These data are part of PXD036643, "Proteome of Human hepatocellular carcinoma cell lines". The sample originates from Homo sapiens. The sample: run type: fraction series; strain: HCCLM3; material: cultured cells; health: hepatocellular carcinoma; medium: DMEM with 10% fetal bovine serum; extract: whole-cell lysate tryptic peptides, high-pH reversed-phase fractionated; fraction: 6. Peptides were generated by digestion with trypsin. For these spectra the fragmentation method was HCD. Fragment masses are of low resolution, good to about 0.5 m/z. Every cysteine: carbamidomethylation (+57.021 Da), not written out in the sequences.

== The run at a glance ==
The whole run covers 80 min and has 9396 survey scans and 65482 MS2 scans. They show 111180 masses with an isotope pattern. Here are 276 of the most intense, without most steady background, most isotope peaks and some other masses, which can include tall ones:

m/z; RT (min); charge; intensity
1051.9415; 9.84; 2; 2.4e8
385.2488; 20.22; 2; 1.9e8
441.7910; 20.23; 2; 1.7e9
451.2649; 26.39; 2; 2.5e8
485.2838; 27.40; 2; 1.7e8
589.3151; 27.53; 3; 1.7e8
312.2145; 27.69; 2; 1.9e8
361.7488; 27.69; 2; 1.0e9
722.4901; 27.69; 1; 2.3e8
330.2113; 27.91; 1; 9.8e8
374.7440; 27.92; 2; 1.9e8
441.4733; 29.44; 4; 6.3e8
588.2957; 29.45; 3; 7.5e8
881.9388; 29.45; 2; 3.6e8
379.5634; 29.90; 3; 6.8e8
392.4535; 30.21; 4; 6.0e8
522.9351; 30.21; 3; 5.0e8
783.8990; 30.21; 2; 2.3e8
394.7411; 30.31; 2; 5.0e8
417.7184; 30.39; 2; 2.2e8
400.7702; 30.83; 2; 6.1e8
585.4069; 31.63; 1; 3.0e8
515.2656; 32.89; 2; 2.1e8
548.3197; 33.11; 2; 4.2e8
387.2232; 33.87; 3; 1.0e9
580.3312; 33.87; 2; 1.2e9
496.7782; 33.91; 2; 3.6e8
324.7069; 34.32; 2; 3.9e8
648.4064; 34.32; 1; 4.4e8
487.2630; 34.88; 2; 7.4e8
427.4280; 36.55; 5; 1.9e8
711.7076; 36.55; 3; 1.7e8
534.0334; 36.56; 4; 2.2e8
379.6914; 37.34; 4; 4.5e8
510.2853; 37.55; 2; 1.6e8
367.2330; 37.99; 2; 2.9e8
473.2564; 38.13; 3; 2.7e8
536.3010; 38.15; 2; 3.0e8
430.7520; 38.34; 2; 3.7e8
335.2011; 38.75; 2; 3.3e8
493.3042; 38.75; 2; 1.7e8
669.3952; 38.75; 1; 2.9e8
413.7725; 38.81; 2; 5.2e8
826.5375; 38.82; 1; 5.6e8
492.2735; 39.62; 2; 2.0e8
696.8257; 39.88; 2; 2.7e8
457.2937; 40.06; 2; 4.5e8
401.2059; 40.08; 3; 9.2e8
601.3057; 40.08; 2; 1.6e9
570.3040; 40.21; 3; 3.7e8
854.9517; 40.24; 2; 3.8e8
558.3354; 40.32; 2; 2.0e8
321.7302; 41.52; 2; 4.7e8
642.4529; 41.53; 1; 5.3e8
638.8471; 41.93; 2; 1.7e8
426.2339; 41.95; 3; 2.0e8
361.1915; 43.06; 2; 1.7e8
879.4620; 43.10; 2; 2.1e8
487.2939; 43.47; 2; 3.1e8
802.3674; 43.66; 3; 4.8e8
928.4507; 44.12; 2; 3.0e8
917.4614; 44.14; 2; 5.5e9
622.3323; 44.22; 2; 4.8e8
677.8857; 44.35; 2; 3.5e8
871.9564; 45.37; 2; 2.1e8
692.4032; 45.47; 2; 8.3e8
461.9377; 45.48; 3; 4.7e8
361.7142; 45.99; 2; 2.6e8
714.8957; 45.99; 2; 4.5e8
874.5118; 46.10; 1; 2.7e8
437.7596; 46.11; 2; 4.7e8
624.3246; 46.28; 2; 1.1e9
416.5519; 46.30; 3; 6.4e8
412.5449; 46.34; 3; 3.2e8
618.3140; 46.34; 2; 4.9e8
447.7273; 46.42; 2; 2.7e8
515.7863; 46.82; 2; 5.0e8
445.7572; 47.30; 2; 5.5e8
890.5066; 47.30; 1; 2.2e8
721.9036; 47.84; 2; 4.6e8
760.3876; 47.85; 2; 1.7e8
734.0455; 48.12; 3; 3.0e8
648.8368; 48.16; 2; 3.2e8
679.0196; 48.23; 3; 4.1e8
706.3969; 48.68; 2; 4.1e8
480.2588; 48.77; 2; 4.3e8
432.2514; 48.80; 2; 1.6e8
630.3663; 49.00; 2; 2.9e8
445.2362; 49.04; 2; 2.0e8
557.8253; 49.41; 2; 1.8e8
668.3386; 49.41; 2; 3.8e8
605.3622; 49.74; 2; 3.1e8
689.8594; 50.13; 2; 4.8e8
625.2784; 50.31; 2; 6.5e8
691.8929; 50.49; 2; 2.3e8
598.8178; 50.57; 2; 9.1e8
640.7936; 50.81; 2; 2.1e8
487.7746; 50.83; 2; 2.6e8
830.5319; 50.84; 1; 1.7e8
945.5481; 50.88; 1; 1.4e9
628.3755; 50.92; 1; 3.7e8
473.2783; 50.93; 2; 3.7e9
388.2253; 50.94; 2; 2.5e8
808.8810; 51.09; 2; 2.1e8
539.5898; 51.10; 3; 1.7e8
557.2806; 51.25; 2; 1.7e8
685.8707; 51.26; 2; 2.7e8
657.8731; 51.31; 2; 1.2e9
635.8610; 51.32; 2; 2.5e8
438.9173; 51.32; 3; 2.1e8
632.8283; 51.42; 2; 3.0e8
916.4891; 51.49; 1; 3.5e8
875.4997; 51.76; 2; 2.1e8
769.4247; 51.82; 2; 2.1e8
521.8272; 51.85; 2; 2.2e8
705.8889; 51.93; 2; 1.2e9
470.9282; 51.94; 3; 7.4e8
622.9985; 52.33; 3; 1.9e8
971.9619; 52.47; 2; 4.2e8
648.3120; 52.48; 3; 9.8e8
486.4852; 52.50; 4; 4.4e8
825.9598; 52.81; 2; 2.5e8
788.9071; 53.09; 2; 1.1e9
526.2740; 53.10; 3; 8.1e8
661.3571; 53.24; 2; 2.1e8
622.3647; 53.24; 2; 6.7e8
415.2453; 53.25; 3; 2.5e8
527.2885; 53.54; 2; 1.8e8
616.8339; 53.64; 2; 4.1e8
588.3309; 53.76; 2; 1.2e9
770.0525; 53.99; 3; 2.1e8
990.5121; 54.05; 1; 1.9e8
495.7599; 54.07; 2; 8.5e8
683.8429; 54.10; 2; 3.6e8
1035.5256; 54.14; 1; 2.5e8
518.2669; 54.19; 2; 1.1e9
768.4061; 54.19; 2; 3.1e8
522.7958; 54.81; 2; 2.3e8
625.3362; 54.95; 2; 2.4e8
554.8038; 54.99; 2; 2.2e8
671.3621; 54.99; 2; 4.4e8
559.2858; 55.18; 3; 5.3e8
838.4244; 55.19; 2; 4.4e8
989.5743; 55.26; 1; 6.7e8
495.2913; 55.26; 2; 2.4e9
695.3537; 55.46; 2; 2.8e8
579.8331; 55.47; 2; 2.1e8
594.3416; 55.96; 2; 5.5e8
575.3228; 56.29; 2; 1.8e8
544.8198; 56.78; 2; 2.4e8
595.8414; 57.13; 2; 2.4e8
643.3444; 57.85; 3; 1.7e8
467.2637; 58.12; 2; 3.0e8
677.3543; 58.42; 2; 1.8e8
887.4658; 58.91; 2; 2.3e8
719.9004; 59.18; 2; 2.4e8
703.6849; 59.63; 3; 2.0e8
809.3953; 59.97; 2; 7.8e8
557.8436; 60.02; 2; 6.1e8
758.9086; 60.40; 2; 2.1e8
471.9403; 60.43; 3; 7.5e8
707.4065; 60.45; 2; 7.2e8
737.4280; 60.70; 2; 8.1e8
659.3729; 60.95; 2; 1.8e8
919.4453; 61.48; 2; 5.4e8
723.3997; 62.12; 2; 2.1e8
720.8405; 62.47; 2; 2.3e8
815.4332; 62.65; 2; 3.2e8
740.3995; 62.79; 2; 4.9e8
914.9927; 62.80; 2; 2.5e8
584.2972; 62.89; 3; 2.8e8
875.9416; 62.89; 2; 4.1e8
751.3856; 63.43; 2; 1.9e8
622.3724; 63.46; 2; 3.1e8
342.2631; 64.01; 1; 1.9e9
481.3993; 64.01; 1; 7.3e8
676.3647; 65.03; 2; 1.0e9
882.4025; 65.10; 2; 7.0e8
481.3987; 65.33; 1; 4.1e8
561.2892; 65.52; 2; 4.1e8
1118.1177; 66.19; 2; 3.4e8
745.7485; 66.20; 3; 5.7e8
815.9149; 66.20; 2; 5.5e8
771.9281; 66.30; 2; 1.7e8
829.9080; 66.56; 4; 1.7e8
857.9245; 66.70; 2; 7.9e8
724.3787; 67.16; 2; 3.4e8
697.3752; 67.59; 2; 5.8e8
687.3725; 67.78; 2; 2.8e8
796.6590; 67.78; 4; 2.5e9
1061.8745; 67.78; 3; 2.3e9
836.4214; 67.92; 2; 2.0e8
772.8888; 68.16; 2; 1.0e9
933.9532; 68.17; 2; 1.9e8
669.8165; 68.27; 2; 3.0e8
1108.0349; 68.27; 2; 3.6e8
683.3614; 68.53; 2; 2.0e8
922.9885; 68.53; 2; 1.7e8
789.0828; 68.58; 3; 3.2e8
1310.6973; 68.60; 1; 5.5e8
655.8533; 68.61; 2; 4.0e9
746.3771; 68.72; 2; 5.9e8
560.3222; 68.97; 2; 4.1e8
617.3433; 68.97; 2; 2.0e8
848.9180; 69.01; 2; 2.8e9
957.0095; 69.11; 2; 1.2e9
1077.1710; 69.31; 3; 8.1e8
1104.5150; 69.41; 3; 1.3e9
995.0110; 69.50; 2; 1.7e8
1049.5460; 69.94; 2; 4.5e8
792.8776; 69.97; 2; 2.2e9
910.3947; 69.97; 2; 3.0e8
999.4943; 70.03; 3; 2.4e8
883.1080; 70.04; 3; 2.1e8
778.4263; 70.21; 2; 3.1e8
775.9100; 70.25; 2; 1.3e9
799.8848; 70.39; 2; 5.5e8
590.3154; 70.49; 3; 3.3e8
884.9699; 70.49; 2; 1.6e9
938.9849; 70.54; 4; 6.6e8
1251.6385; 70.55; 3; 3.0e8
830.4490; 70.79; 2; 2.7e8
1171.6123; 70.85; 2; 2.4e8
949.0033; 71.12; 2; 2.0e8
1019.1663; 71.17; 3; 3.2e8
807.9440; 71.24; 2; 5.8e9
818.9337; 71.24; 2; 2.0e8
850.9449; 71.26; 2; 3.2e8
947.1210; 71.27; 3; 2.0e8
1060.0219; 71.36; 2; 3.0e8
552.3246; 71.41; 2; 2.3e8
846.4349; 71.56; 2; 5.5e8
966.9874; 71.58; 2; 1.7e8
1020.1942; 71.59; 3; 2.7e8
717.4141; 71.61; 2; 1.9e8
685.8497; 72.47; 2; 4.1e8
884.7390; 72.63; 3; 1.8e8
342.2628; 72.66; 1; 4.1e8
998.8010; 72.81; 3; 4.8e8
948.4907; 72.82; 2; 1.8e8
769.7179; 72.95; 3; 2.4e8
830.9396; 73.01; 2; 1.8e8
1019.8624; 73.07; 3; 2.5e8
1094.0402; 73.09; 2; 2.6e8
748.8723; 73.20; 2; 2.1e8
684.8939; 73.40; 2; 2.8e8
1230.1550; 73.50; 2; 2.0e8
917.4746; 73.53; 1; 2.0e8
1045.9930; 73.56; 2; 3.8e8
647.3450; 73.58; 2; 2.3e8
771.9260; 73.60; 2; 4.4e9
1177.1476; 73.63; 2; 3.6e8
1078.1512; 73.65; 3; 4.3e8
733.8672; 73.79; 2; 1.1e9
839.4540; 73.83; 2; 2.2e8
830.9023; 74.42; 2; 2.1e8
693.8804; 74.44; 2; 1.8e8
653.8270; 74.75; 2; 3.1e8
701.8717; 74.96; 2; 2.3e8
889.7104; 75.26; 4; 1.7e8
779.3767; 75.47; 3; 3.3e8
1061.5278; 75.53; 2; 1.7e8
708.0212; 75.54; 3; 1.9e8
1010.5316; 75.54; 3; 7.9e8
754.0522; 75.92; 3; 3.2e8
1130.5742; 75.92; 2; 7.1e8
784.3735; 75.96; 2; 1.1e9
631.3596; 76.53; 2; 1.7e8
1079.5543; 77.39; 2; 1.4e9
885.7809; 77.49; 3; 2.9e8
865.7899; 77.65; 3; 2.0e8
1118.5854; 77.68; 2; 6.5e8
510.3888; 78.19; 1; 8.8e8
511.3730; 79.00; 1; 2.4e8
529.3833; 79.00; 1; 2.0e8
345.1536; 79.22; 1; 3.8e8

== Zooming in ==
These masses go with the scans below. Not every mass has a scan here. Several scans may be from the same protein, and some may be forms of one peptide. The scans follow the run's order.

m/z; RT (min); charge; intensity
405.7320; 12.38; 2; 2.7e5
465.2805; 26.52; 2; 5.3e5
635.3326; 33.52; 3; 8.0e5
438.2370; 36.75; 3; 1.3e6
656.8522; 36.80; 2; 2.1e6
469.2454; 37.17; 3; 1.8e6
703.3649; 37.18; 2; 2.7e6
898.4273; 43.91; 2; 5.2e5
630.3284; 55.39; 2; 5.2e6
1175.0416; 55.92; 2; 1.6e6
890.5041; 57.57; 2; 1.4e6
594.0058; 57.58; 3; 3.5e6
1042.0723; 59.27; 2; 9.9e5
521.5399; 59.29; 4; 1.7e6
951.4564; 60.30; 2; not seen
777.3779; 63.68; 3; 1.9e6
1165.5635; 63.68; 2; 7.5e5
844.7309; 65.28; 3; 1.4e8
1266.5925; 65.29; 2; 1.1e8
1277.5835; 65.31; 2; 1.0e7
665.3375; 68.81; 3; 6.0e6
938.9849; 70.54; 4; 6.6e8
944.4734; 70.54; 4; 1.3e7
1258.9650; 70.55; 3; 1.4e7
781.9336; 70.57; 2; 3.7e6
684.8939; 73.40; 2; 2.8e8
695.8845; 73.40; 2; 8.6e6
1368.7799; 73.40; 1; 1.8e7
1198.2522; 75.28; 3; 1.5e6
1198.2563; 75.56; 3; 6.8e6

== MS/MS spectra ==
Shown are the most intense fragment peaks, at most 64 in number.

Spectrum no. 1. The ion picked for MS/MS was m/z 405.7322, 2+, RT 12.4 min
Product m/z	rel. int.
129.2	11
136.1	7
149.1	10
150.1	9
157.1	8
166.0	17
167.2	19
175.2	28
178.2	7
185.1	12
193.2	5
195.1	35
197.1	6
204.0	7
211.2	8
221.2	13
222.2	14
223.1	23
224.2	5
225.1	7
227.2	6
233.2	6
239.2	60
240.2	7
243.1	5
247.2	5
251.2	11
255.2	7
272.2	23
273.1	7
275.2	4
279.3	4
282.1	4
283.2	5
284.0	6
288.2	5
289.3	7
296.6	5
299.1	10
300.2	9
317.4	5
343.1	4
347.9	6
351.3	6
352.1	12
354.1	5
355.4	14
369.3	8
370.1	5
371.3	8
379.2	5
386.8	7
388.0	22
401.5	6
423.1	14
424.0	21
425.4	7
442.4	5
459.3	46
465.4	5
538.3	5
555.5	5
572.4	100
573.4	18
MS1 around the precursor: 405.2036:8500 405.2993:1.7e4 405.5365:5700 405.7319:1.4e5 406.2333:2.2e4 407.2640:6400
Peptide call: THLAVNR
Certainty: almost certain, 99%
Source protein: Transketolase (TKT, P29401)
Fragment assignments:
157.1,y1-H2O
175.2,y1
211.2,a2
221.2,b2-H2O
239.2,b2
272.2,y2-NH3
289.3,y2
352.1,b3
355.4,y6²⁺
371.3,y3-NH3
423.1,b4
459.3,y4
572.4,y5
573.4,y5 isotope

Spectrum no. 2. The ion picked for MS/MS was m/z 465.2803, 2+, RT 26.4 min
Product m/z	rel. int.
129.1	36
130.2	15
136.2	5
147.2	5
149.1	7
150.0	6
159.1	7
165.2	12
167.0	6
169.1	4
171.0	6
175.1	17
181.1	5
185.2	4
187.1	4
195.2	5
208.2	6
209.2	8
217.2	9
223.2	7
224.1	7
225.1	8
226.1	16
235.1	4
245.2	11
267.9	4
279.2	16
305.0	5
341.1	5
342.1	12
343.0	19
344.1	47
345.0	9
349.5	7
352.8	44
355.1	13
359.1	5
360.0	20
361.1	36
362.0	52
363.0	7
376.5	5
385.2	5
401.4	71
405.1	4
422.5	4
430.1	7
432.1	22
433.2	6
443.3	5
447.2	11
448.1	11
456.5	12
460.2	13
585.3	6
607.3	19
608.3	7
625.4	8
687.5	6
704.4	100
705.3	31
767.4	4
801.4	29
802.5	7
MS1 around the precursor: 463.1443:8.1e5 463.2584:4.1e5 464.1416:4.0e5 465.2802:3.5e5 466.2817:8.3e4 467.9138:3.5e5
Peptide call: KPPFVVSR
Certainty: almost certain, 99%
Source protein: 5-taurinomethyluridine-[tRNA] synthase subunit MTO1, mitochondrial (MTO1, Q9Y2Z2)
Fragment assignments:
175.1,y1
208.2,b2-H2O
226.1,b2
245.2,y2-NH3
352.8,y6²⁺
361.1,y3
401.4,y7²⁺
443.3,y4-NH3
456.5,prec-H2O²⁺
460.2,y4
607.3,y5
608.3,y5 isotope
704.4,y6
705.3,y6 isotope
801.4,y7
802.5,y7 isotope

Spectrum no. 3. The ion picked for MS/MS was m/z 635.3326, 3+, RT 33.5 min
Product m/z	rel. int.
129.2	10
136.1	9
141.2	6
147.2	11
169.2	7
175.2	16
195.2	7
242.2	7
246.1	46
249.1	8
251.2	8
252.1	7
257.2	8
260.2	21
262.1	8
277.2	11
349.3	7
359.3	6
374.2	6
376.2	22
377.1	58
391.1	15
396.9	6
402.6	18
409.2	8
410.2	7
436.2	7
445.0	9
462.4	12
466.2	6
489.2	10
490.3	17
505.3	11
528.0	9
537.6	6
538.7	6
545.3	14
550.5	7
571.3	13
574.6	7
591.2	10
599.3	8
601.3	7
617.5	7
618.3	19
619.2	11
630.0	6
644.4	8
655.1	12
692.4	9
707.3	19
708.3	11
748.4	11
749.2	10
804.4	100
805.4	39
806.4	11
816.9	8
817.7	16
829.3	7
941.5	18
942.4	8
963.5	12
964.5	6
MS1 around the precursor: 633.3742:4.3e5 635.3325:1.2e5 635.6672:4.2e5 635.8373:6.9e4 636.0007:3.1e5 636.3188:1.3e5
Peptide call: SALHGLQQQHPAFSGVAR
Certainty: almost certain, 99%
Source protein: Nucleolar protein 6 (NOL6, Q9H6R4)
Fragment assignments:
141.2,b2-H2O
175.2,y1
246.1,y2
391.1,b4-H2O
409.2,b4
462.4,y9-H2O²⁺
466.2,b5
489.2,y5
545.3,y15³⁺
599.3,y11²⁺ or b11²⁺
618.3,y6-H2O
707.3,y7 or b7
748.4,y14²⁺
804.4,y8
805.4,y8 isotope
816.9,y15²⁺
941.5,y9
942.4,y9 isotope
963.5,b9
964.5,b9 isotope

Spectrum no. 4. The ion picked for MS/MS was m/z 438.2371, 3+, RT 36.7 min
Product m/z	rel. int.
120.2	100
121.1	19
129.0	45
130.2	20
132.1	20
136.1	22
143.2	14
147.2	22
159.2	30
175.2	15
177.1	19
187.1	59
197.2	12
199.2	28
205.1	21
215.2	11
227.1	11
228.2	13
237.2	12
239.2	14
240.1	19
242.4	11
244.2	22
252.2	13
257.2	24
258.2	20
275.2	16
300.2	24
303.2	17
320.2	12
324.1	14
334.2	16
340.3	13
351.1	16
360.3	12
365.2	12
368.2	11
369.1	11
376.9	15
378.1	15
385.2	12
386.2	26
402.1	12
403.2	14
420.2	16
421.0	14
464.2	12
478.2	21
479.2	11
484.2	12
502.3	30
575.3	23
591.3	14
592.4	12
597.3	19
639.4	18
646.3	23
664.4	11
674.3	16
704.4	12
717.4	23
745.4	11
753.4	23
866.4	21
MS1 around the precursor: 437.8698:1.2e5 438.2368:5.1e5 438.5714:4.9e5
Peptide call: FGELLNHVQQK
Certainty: almost certain, 99%
Source protein: Glutamine and serine-rich protein 1 (QSER1, Q2KHR3)
Fragment assignments:
120.2,F immonium
129.0,y1-H2O
147.2,y1
177.1,a2
187.1,b2-H2O
205.1,b2
257.2,y2-H2O
275.2,y2
320.2,y5²⁺
334.2,b3
385.2,y3-H2O
403.2,y3
502.3,y4
639.4,y5
674.3,b6
753.4,y6
866.4,y7

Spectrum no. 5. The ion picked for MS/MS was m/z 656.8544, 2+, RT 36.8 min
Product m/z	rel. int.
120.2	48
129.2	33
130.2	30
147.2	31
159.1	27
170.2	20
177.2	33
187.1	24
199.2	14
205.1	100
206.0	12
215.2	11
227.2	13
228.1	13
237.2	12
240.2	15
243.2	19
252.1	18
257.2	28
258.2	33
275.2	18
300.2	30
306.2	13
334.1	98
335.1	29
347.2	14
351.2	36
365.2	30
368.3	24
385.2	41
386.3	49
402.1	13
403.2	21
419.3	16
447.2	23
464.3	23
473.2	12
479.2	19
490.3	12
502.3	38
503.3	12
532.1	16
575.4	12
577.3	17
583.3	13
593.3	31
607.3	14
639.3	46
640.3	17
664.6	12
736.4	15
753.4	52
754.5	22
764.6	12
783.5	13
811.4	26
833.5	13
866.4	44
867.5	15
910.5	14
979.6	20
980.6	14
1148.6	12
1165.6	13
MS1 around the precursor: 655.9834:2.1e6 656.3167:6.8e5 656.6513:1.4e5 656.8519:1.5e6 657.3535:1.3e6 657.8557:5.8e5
The same neutral mass as scan 4, in a different charge state and at about the same time. Recurring here: scan 4's b3, y1, y2, y3, y4, y5, y6 and y7.
Peptide call: FGELLNHVQQK
Certainty: almost certain, 99%
Source protein: Glutamine and serine-rich protein 1 (QSER1, Q2KHR3)
Fragment assignments:
147.2,y1
177.2,a2
187.1,b2-H2O
205.1,b2
257.2,y2-H2O
275.2,y2
306.2,a3
334.1,b3
385.2,y3-H2O
403.2,y3
447.2,b4
490.3,y8²⁺
502.3,y4
503.3,y4 isotope
583.3,y10²⁺
639.3,y5
640.3,y5 isotope
753.4,y6
754.5,y6 isotope
811.4,b7
866.4,y7
867.5,y7 isotope
910.5,b8
979.6,y8
980.6,y8 isotope
1148.6,b10-H2O or y10-NH3
1165.6,y10

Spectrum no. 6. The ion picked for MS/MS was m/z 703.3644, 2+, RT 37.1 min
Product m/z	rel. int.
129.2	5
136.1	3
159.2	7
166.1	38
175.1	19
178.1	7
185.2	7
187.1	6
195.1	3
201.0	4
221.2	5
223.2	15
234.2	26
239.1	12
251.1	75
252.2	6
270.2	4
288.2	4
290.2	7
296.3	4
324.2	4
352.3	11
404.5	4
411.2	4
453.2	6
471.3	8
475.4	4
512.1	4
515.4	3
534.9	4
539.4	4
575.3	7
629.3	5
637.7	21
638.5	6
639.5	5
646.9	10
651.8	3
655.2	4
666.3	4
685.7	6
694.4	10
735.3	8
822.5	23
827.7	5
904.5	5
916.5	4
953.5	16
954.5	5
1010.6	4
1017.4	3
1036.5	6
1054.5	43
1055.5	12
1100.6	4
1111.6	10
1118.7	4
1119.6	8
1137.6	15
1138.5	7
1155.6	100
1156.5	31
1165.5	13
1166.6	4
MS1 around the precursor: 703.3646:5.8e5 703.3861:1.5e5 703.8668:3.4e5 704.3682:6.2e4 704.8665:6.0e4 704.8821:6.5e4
Peptide call: IHTTMSGYQVLR
Certainty: almost certain, 99%
Source protein: Nucleolar protein 6 (NOL6, Q9H6R4)
Fragment assignments:
136.1,Y immonium
175.1,y1
223.2,a2
251.1,b2
270.2,y2-H2O
288.2,y2
324.2,a3
352.3,b3
453.2,b4
515.4,y4
646.9,y11²⁺
694.4,prec-H2O²⁺
735.3,y6
822.5,y7
953.5,y8
954.5,y8 isotope
1036.5,y9-H2O
1054.5,y9
1055.5,y9 isotope
1100.6,b10-H2O
1118.7,b10
1137.6,y10-H2O
1155.6,y10
1156.5,y10 isotope

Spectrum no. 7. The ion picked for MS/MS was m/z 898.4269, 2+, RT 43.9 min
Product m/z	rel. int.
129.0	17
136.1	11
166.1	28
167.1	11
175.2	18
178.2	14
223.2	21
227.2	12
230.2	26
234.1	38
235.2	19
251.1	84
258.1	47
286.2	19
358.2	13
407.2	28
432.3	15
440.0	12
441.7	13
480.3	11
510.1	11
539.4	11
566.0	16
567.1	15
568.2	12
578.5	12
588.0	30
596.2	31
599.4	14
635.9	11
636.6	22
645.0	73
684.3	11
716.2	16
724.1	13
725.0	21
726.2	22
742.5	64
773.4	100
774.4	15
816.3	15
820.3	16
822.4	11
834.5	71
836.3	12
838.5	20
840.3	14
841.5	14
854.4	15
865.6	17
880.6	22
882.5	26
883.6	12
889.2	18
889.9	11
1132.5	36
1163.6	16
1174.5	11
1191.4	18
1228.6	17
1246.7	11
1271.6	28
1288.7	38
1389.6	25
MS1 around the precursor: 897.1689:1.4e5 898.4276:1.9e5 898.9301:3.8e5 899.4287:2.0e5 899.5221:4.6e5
Peptide call: LHPCPPPDFFRPCR
Certainty: almost certain, 99%
Source protein: Nucleolar protein 6 (NOL6, Q9H6R4)
Fragment assignments:
175.2,y1
223.2,a2
251.1,b2
432.3,y3
480.3,a4
596.2,y9²⁺
645.0,y10²⁺
684.3,b6-H2O
725.0,y11²⁺
773.4,y12²⁺
882.5,y6
883.6,y6 isotope
1174.5,y9-NH3
1271.6,y10-NH3
1288.7,y10

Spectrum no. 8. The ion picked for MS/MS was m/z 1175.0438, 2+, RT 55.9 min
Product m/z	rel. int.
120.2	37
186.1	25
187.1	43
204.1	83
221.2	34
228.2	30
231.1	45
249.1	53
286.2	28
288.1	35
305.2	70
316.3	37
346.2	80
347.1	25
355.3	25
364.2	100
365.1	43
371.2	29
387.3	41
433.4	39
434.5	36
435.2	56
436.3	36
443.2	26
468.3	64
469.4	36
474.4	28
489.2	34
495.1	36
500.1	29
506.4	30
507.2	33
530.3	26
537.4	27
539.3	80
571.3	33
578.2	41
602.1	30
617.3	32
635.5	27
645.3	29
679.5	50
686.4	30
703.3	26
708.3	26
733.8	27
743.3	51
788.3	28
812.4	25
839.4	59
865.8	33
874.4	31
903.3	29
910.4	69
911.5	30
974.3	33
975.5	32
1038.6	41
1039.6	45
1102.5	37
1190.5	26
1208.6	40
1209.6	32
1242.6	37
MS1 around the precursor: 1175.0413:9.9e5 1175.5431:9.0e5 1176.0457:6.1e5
Peptide call: FTDVATGSLGQGLGAACGM(ox)AYTGK
Certainty: almost certain, 99%
Source protein: Transketolase (TKT, P29401)
Fragment assignments:
186.1,y2-H2O
204.1,y2
221.2,a2
231.1,b2-H2O
249.1,b2
305.2,y3
364.2,b3
435.2,a4
468.3,y4
539.3,y5
617.3,b6-H2O
635.5,b6
686.4,y6
743.3,y7
903.3,y8
974.3,y9
1102.5,y11

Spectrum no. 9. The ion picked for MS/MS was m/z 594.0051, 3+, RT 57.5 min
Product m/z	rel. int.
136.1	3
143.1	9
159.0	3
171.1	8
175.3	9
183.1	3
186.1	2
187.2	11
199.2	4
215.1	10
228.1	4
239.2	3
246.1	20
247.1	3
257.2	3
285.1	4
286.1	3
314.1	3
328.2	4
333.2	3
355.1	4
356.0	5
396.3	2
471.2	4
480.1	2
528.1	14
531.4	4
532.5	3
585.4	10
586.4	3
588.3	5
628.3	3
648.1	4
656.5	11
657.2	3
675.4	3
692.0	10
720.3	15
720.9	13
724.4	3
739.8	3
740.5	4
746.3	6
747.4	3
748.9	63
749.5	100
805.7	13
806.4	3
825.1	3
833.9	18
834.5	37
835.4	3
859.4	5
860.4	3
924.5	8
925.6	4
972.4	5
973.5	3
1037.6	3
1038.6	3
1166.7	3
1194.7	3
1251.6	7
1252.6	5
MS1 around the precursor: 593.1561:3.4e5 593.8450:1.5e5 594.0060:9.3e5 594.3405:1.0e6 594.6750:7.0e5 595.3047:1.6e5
Peptide call: LGIGGAQELSLRPLEAR
Certainty: almost certain, 99%
Source protein: Phostensin (PPP1R18, Q6NYC8)
Fragment assignments:
143.1,a2
171.1,b2
175.3,y1
246.1,y2
528.1,y9²⁺
585.4,y5
586.4,y5 isotope
656.5,y11²⁺
692.0,y12²⁺
720.3,y13²⁺
748.9,y14²⁺
805.7,y15²⁺
833.9,y16²⁺

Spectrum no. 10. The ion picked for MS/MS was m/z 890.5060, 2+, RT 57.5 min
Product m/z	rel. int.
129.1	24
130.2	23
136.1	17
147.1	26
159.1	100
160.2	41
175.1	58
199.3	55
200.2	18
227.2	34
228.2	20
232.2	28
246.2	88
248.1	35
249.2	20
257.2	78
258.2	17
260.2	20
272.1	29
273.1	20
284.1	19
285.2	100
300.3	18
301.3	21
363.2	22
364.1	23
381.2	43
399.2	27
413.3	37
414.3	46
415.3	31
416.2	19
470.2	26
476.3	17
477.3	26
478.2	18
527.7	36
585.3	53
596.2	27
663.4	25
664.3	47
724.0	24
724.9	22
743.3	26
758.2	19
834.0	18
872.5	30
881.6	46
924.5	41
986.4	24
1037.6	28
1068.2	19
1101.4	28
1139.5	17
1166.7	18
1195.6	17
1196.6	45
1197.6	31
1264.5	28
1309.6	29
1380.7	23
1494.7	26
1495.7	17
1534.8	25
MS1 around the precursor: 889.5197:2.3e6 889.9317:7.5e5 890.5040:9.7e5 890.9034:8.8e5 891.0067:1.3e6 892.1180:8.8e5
The same neutral mass as scan 9, in a different charge state and at about the same time. Recurring here: that scan's y1, y2, y5, y9²⁺ and y16²⁺.
Peptide call: LGIGGAQELSLRPLEAR
Certainty: highly likely, 90%
Source protein: Phostensin (PPP1R18, Q6NYC8)
Fragment assignments:
175.1,y1
246.2,y2
284.1,b3
470.2,y4-H2O
527.7,y9²⁺
585.3,y5
834.0,y16²⁺
881.6,prec-H2O²⁺
1037.6,y9-NH3
1166.7,y10-NH3
1195.6,b12
1534.8,b15

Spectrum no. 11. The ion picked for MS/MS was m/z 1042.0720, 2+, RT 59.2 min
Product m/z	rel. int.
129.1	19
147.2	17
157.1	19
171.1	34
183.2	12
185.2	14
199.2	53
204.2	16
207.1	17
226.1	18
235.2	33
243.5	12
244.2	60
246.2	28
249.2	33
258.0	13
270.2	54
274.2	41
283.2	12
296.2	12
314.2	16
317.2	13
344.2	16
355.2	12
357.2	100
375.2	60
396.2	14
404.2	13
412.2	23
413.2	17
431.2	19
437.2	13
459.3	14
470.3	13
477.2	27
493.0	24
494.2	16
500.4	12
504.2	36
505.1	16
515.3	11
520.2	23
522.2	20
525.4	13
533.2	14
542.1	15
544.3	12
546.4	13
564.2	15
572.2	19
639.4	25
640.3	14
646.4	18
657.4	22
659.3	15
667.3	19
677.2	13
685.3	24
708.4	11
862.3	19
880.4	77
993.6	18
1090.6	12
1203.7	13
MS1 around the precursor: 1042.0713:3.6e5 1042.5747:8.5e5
Peptide call: VVALESDKTFIPHLESLGK
Certainty: almost certain, 99%
Source protein: Dimethyladenosine transferase 2, mitochondrial (TFB2M, Q9H5Q4)
Fragment assignments:
129.1,y1-H2O
147.2,y1
171.1,a2
199.2,b2
204.2,y2
270.2,b3
317.2,y3
355.2,a4
404.2,y4
515.3,y5-H2O
533.2,y5
646.4,y6
880.4,y8
993.6,y9
1090.6,b10
1203.7,b11

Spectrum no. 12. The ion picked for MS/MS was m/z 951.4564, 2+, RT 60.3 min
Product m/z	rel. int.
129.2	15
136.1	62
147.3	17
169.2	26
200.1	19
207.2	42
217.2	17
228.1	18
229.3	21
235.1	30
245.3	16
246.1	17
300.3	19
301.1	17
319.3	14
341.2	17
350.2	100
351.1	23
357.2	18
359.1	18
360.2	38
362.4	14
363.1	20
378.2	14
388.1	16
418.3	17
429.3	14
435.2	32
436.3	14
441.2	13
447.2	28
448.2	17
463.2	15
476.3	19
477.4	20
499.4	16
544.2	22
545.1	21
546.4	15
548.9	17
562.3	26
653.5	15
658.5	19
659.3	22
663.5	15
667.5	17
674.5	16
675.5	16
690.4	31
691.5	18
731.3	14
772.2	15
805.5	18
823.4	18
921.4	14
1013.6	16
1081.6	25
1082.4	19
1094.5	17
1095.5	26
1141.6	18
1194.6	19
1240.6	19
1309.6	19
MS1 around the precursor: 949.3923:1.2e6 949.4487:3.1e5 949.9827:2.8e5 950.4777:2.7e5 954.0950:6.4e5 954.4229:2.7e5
Peptide call: YADLMNILYDKDHYK
Certainty: almost certain, 99%
Source protein: GTP-binding protein 4 (GTPBP4, Q9BZE4)
Fragment assignments:
129.2,y1-H2O
147.3,y1
207.2,a2
235.1,b2
350.2,b3
351.1,b3 isotope
429.3,y3-H2O
435.2,a4
447.2,y3
463.2,b4
562.3,y4
690.4,y5
691.5,y5 isotope
805.5,y6
1081.6,y8
1082.4,y8 isotope
1194.6,y9

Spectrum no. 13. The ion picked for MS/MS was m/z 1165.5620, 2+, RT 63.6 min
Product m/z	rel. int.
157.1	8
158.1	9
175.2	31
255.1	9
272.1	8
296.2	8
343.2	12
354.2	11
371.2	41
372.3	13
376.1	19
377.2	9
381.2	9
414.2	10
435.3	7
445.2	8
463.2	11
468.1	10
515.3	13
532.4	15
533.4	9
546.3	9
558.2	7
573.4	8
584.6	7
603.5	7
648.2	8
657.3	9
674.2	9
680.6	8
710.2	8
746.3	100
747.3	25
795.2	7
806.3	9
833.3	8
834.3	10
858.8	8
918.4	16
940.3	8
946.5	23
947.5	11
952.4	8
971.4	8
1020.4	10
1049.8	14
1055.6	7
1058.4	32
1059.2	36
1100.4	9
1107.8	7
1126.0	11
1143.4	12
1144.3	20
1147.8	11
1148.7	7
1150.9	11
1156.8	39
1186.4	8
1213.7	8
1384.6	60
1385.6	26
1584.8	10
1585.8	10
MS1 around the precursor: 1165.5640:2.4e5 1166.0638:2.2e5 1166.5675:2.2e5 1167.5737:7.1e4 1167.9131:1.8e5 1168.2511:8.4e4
Peptide call: VDRPYDSLPTSQTCFFQLR
Certainty: almost certain, 99%
Source protein: Probable E3 ubiquitin-protein ligase HERC1 (HERC1, Q15751)
Fragment assignments:
157.1,y1-H2O
158.1,y1-NH3
175.2,y1
343.2,a3
354.2,b3-NH3
371.2,b3
372.3,b3 isotope
468.1,b4
546.3,y4-NH3
603.5,a5
680.6,b12²⁺
710.2,y5
746.3,b6
747.3,b6 isotope
833.3,b7
918.4,a8
946.5,b8
947.5,b8 isotope
971.4,y7
1058.4,y17²⁺
1156.8,prec-H2O²⁺
1186.4,y9
1213.7,b11-H2O
1384.6,y11
1385.6,y11 isotope
1584.8,y13
1585.8,y13 isotope

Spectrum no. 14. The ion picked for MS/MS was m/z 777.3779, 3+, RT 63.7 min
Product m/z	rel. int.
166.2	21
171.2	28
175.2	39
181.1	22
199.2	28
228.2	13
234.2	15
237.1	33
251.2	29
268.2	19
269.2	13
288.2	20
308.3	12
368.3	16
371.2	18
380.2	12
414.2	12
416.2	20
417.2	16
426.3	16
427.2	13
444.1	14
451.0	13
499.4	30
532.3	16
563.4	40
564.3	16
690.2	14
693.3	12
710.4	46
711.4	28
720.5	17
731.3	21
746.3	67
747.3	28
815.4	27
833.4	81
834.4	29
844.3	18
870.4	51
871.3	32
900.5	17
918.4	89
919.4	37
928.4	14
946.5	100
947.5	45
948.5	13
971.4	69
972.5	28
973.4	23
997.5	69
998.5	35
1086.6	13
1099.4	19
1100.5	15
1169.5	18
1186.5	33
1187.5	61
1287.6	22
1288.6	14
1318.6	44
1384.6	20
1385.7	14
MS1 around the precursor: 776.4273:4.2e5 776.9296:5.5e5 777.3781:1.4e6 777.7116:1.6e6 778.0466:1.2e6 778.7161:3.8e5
Same neutral mass as scan 13, in a different charge state and at about the same time. Shared peaks include scan 13's b6, b7, b8, y1, y5, y7, y9 and y11.
Peptide call: VDRPYDSLPTSQTCFFQLR
Certainty: almost certain, 99%
Source protein: Probable E3 ubiquitin-protein ligase HERC1 (HERC1, Q15751)
Fragment assignments:
175.2,y1
288.2,y2
371.2,b3
416.2,y3
563.4,y4
564.3,y4 isotope
693.3,y5-NH3 or y11²⁺
710.4,y5
711.4,y5 isotope
731.3,b13²⁺
746.3,b6
747.3,b6 isotope
815.4,b7-H2O
833.4,b7
834.4,b7 isotope
870.4,y6
871.3,y6 isotope
928.4,b8-H2O
946.5,b8
947.5,b8 isotope
971.4,y7
972.5,y7 isotope
1099.4,y8
1100.5,y8 isotope
1169.5,y9-NH3
1186.5,y9
1287.6,y10
1288.6,y10 isotope
1384.6,y11
1385.7,y11 isotope

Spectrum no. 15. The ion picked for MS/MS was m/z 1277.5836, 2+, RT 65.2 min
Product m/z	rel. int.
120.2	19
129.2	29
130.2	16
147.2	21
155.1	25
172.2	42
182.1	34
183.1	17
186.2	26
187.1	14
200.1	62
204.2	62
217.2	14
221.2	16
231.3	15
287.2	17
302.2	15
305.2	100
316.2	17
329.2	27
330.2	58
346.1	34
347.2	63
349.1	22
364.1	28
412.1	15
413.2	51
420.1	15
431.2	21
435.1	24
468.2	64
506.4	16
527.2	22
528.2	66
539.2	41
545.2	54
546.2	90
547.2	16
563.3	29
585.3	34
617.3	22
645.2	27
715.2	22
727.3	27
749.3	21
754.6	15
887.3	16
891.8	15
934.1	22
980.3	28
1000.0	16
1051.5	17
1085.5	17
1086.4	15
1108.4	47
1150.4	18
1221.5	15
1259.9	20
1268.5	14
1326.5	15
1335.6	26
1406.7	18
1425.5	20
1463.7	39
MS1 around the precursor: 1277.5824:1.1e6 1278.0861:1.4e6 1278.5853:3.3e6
Peptide call: not identified

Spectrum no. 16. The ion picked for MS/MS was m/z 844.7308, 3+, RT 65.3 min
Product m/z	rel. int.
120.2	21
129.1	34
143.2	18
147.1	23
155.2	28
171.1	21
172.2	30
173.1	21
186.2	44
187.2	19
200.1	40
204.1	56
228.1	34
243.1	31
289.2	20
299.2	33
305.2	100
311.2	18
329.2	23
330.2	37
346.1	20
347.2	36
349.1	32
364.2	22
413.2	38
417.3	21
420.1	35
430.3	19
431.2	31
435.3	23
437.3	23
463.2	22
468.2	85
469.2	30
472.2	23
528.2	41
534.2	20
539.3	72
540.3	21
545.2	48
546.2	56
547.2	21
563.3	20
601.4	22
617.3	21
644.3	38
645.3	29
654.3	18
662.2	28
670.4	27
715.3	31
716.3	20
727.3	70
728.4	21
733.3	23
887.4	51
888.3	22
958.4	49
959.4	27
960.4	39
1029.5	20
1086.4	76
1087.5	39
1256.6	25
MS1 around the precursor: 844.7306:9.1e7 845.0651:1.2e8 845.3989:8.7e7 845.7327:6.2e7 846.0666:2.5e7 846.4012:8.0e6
Compared with scan 8, this peptide measures about 183.10 Da heavier. The peaks in common include scan 8's y2, y3, y4 and y5. Moved by the same mass: that scan's y8 to 1086.4 (y11 here).
Peptide call: QAFTDVATGSLGQGLGAACGMAYTGK
Certainty: almost certain, 99%
Source protein: Transketolase (TKT, P29401)
Fragment assignments:
129.1,y1-H2O
147.1,y1
172.2,a2
186.2,y2-H2O
200.1,b2
204.1,y2
305.2,y3
329.2,b3-H2O
330.2,b3-NH3
347.2,b3
364.2,y7²⁺
430.3,b4-H2O
431.2,b4-NH3
468.2,y4
469.2,y4 isotope
539.3,y5
540.3,y5 isotope
545.2,b5-H2O
546.2,b5-NH3 or b11²⁺
563.3,b5
644.3,b6-H2O
662.2,b6
670.4,y6
727.3,y7
728.4,y7 isotope
733.3,b7
887.4,y8
888.3,y8 isotope
958.4,y9
959.4,y9 isotope
1029.5,y10
1086.4,y11
1087.5,y11 isotope
1256.6,y13

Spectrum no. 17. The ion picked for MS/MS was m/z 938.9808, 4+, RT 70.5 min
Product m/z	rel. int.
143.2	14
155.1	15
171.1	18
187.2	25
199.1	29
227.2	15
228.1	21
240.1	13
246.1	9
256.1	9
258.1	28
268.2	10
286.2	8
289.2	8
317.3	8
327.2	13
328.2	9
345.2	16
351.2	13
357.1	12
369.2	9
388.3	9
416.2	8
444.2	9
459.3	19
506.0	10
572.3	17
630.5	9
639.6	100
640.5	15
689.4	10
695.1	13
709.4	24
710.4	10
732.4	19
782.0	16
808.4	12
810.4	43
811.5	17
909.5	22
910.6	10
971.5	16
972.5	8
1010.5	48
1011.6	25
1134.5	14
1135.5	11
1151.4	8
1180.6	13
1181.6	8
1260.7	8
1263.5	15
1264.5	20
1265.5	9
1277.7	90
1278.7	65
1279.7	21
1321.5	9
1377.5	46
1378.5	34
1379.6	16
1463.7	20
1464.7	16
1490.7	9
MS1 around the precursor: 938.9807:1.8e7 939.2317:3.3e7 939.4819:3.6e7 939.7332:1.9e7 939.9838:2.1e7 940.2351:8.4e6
Relative to scan 1, this peptide measures about 2942.44 Da heavier. The peaks in common include scan 1's y2, y4 and y5.
Peptide call: ILTVEDHYYEGGIGEAVSSAVVGEPGITVTHLAVNR
Certainty: almost certain, 99%
Source protein: Transketolase (TKT, P29401)
Fragment assignments:
199.1,a2
227.2,b2
289.2,y2
388.3,y3
459.3,y4
506.0,y9²⁺
572.3,y5
639.6,y12²⁺
689.4,b12²⁺
709.4,y6
710.4,y6 isotope
732.4,y14²⁺
782.0,y15²⁺
808.4,b7
810.4,y7
811.5,y7 isotope
909.5,y8
971.5,b8
972.5,b8 isotope
1010.5,y9
1011.6,y9 isotope
1134.5,b9
1135.5,b9 isotope
1180.6,y11
1181.6,y11 isotope
1260.7,y12-NH3
1263.5,b10
1277.7,y12
1278.7,y12 isotope
1377.5,b12
1378.5,b12 isotope
1463.7,y14
1464.7,y14 isotope
1490.7,b13

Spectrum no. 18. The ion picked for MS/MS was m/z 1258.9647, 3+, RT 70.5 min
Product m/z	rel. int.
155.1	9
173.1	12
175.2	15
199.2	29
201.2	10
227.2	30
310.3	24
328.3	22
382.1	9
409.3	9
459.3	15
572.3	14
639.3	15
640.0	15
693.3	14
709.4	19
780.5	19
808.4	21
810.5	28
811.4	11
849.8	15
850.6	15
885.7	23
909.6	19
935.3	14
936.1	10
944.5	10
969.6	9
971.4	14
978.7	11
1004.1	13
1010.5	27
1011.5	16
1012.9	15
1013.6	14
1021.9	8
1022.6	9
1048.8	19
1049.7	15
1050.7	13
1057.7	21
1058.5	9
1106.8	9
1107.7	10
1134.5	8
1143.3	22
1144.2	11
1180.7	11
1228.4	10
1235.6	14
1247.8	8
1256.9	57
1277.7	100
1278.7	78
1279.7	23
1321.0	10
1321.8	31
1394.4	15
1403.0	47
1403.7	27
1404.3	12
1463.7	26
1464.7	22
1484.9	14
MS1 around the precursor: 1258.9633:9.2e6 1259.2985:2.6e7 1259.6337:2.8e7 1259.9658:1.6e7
Against scan 17, this peptide measures about 21.98 Da heavier. Shared peaks include scan 17's y6, y7, y8, y9, y11, y12, y12²⁺ and y14.
Peptide call: ILTVEDHYYEGGIGEAVSSAVVGEPGITVTHLAVNR with a sodium ion in place of a proton (+21.982 Da) (unlocalised)
Certainty: highly likely, 90%
Source protein: Transketolase (TKT, P29401)
Fragment assignments:
175.2,y1
199.2,a2
227.2,b2
310.3,b3-H2O
328.3,b3
409.3,b4-H2O
459.3,y4
572.3,y5
639.3,y12²⁺
693.3,y21³⁺
709.4,y6
780.5,a7
808.4,b7
810.5,y7
811.4,y7 isotope
849.8,b15²⁺
885.7,b16²⁺
909.6,y8
969.6,b18-H2O²⁺
971.4,b8
978.7,b18²⁺
1010.5,y9
1011.5,y9 isotope
1021.9,b19²⁺
1057.7,b20²⁺
1134.5,b9
1143.3,y23²⁺
1180.7,y11
1228.4,y25²⁺
1235.6,a10
1247.8,y26-H2O²⁺
1256.9,y26²⁺
1277.7,y12
1278.7,y12 isotope
1403.0,y28²⁺
1463.7,y14
1464.7,y14 isotope

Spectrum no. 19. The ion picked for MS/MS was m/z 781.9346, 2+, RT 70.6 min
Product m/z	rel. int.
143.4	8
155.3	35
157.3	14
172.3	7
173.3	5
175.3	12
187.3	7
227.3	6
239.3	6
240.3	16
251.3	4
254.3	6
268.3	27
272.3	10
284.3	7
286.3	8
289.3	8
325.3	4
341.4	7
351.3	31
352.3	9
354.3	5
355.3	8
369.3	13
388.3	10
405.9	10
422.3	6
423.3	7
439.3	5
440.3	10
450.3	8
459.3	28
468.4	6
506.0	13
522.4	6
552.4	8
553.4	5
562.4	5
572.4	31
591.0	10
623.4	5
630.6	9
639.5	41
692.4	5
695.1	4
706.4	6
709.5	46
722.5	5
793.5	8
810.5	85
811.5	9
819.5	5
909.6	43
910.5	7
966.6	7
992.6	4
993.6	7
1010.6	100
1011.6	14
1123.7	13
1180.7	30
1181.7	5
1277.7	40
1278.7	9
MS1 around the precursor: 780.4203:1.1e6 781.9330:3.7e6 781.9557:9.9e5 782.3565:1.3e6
Against scan 1, the neutral mass is about 752.40 Da heavier. The peaks in common include scan 1's y1, y2, y4 and y5.
Peptide call: VGEPGITVTHLAVNR
Certainty: almost certain, 99%
Source protein: Transketolase (TKT, P29401)
Fragment assignments:
157.3,b2
175.3,y1
268.3,b3-H2O
272.3,y2-NH3
286.3,b3
289.3,y2
355.3,a4
388.3,y3
405.9,y7²⁺
422.3,b5-H2O
440.3,b5
459.3,y4
506.0,y9²⁺
562.4,y10²⁺
572.4,y5
591.0,y11²⁺
630.6,y12-H2O²⁺
639.5,y12²⁺
692.4,y6-NH3
709.5,y6
793.5,y7-NH3
810.5,y7
811.5,y7 isotope
909.6,y8
910.5,y8 isotope
992.6,y9-H2O
993.6,y9-NH3
1010.6,y9
1011.6,y9 isotope
1123.7,y10
1180.7,y11
1181.7,y11 isotope
1277.7,y12
1278.7,y12 isotope

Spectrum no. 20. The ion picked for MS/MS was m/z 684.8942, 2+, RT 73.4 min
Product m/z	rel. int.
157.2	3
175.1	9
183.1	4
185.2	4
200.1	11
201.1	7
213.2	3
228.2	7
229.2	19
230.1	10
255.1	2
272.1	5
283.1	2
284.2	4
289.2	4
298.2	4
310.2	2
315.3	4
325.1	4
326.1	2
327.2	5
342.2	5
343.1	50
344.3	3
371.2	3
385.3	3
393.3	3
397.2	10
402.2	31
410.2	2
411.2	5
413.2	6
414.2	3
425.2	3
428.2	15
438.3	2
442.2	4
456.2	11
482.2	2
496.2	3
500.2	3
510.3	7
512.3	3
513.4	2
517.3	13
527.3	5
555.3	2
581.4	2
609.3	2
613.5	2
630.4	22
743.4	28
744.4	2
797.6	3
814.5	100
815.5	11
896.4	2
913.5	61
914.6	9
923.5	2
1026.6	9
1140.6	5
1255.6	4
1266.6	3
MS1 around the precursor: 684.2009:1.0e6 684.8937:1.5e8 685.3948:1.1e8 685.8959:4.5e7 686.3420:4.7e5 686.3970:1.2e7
Peptide call: LDNLVAILDINR
Certainty: almost certain, 99%
Source protein: Transketolase (TKT, P29401)
Fragment assignments:
157.2,y1-H2O
175.1,y1
229.2,b2
272.1,y2-NH3
289.2,y2
315.3,a3
325.1,b3-H2O
343.1,b3
385.3,y3-NH3
402.2,y3
428.2,a4
438.3,b4-H2O
456.2,b4
500.2,y4-NH3
517.3,y4
527.3,a5
555.3,b5
609.3,b6-NH3
630.4,y5
743.4,y6
744.4,y6 isotope
814.5,y7
815.5,y7 isotope
896.4,y8-NH3
913.5,y8
914.6,y8 isotope
1026.6,y9
1140.6,y10
1255.6,y11

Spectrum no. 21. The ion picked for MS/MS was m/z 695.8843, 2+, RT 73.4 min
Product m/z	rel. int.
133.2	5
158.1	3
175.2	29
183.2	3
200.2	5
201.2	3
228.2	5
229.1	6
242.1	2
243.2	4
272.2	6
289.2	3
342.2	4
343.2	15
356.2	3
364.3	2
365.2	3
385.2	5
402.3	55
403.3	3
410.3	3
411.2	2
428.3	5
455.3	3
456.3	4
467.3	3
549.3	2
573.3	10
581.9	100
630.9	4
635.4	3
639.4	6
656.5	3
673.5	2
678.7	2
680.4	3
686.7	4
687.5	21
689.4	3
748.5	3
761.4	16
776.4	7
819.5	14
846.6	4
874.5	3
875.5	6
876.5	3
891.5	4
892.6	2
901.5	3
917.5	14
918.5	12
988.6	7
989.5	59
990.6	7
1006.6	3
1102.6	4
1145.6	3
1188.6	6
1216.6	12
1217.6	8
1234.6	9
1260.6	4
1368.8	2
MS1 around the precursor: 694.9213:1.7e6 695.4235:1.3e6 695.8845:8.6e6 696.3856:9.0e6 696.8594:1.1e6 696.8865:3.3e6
Peptide call: no peptide assigned

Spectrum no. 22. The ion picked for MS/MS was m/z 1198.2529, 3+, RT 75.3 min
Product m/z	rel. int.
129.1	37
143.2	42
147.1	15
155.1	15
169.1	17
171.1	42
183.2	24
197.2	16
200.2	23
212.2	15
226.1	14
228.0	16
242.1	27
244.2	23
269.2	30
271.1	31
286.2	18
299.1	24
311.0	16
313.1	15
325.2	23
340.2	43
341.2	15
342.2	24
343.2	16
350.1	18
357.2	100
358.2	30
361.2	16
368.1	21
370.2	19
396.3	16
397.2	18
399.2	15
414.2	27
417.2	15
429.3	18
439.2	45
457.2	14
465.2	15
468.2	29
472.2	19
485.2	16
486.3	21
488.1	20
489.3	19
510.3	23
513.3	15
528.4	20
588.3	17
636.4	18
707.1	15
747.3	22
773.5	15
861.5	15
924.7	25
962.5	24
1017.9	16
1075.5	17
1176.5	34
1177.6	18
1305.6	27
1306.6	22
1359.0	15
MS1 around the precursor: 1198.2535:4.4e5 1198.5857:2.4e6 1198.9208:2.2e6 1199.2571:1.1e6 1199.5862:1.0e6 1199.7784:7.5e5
Peptide call: AVAGASAMFAGLQDLGVAN(deam)GEDLKETLTNCTEPLK
Certainty: more likely than not, 80%
Source protein: Isoform 2 of Negative elongation factor B (NELFB, Q8WX92-2), if the peptide is right
Fragment assignments:
129.1,y1-H2O
143.2,a2
147.1,y1
171.1,b2
242.1,b3
271.1,a4
299.1,b4
340.2,y3-NH3
342.2,a5
357.2,y3
358.2,y3 isotope
370.2,b5
429.3,a6
439.2,b6-H2O or b10²⁺
457.2,b6
468.2,y4-H2O
486.3,y4
510.3,b7-H2O
528.4,b7
747.3,y6
861.5,y7
962.5,y8
1017.9,y18²⁺
1075.5,y9
1176.5,y10
1177.6,y10 isotope
1305.6,y11
1306.6,y11 isotope

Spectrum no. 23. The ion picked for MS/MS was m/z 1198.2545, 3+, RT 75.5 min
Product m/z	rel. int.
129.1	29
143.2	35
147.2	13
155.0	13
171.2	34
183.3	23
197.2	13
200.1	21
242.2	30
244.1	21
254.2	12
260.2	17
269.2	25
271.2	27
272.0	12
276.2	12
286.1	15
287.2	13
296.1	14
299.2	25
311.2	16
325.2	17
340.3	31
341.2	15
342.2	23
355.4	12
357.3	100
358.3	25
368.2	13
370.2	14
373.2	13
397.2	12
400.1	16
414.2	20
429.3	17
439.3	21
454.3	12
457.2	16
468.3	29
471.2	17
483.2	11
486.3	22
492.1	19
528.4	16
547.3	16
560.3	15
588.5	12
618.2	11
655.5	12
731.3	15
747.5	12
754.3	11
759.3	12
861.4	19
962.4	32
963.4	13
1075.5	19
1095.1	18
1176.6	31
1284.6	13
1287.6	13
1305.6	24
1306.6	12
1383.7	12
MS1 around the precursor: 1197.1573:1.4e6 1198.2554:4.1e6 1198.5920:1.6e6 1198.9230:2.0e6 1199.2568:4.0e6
Peptide call: AVAGASAMFAGLQDLGVAN(deam)GEDLKETLTNCTEPLK
Certainty: less likely, 35%
Could also be: AVAGASAMFAGLQDLGVANGEDLKETLTNCTEPLK via the M+1 peak - less likely, 25%; AVAGASAMFAGLQ(deam)DLGVANGEDLKETLTNCTEPLK - less likely, 10%
Source protein: Isoform 2 of Negative elongation factor B (NELFB, Q8WX92-2), if the peptide is right
Fragment assignments for the leading candidate:
129.1,y1-H2O
143.2,a2
147.2,y1
171.2,b2
242.2,b3
260.2,y2
271.2,a4
299.2,b4
340.3,y3-NH3
342.2,a5
357.3,y3
358.3,y3 isotope
370.2,b5
429.3,a6
439.3,b6-H2O or b10²⁺
457.2,b6
468.3,y4-H2O
486.3,y4
528.4,b7
861.4,y7
962.4,y8
963.4,y8 isotope
1075.5,y9
1176.6,y10
1287.6,y11-H2O
1305.6,y11
1306.6,y11 isotope

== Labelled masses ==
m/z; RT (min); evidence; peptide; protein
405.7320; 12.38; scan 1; THLAVNR; TKT
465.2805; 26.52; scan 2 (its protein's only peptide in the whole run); KPPFVVSR; MTO1 (rests on one peptide)
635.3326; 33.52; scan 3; SALHGLQQQHPAFSGVAR; NOL6
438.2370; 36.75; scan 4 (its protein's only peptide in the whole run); FGELLNHVQQK; QSER1 (rests on one peptide)
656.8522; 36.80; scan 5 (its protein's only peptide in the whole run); FGELLNHVQQK; QSER1 (rests on one peptide)
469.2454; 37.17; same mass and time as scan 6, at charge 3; IHTTMSGYQVLR; NOL6
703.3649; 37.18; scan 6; IHTTMSGYQVLR; NOL6
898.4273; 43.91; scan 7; LHPCPPPDFFRPCR; NOL6
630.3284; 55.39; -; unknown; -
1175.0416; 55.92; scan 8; FTDVATGSLGQGLGAACGM(ox)AYTGK; TKT
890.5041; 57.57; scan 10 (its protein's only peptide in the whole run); LGIGGAQELSLRPLEAR; PPP1R18 (rests on one peptide)
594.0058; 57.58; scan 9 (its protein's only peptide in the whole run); LGIGGAQELSLRPLEAR; PPP1R18 (rests on one peptide)
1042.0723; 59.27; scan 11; VVALESDKTFIPHLESLGK; TFB2M
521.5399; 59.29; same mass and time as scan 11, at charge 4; VVALESDKTFIPHLESLGK; TFB2M
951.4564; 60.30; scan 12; YADLMNILYDKDHYK; GTPBP4
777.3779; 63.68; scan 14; VDRPYDSLPTSQTCFFQLR; HERC1
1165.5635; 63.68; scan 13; VDRPYDSLPTSQTCFFQLR; HERC1
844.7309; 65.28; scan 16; QAFTDVATGSLGQGLGAACGMAYTGK; TKT
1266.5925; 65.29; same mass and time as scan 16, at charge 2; QAFTDVATGSLGQGLGAACGMAYTGK; TKT
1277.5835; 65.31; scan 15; unknown; -
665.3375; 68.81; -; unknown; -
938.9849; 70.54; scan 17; ILTVEDHYYEGGIGEAVSSAVVGEPGITVTHLAVNR; TKT
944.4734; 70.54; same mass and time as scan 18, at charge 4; ILTVEDHYYEGGIGEAVSSAVVGEPGITVTHLAVNR with a sodium ion in place of a proton (+21.982 Da) (unlocalised); TKT
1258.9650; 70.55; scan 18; ILTVEDHYYEGGIGEAVSSAVVGEPGITVTHLAVNR + a sodium ion in place of a proton (+21.982 Da) (site open); TKT
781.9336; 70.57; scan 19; VGEPGITVTHLAVNR; TKT
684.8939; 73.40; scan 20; LDNLVAILDINR; TKT
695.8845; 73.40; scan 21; unknown; -
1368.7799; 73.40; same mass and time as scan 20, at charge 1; LDNLVAILDINR; TKT
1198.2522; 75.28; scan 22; AVAGASAMFAGLQDLGVAN(deam)GEDLKETLTNCTEPLK (uncertain); NELFB, if the peptide is right
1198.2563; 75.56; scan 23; AVAGASAMFAGLQDLGVAN(deam)GEDLKETLTNCTEPLK (only a guess); NELFB, if the peptide is right

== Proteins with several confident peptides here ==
- Scans 1, 8, 16, 17, 18, 19 and 20: 6 peptides of Transketolase (TKT, P29401). These scans cover residues 115-140, 175-186 and 556-591 of its 623 residues.
- Scans 3, 6 and 7: 3 peptides of Nucleolar protein 6 (NOL6, Q9H6R4). These scans cover residues 253-266, 365-376 and 839-856 of its 1146 residues.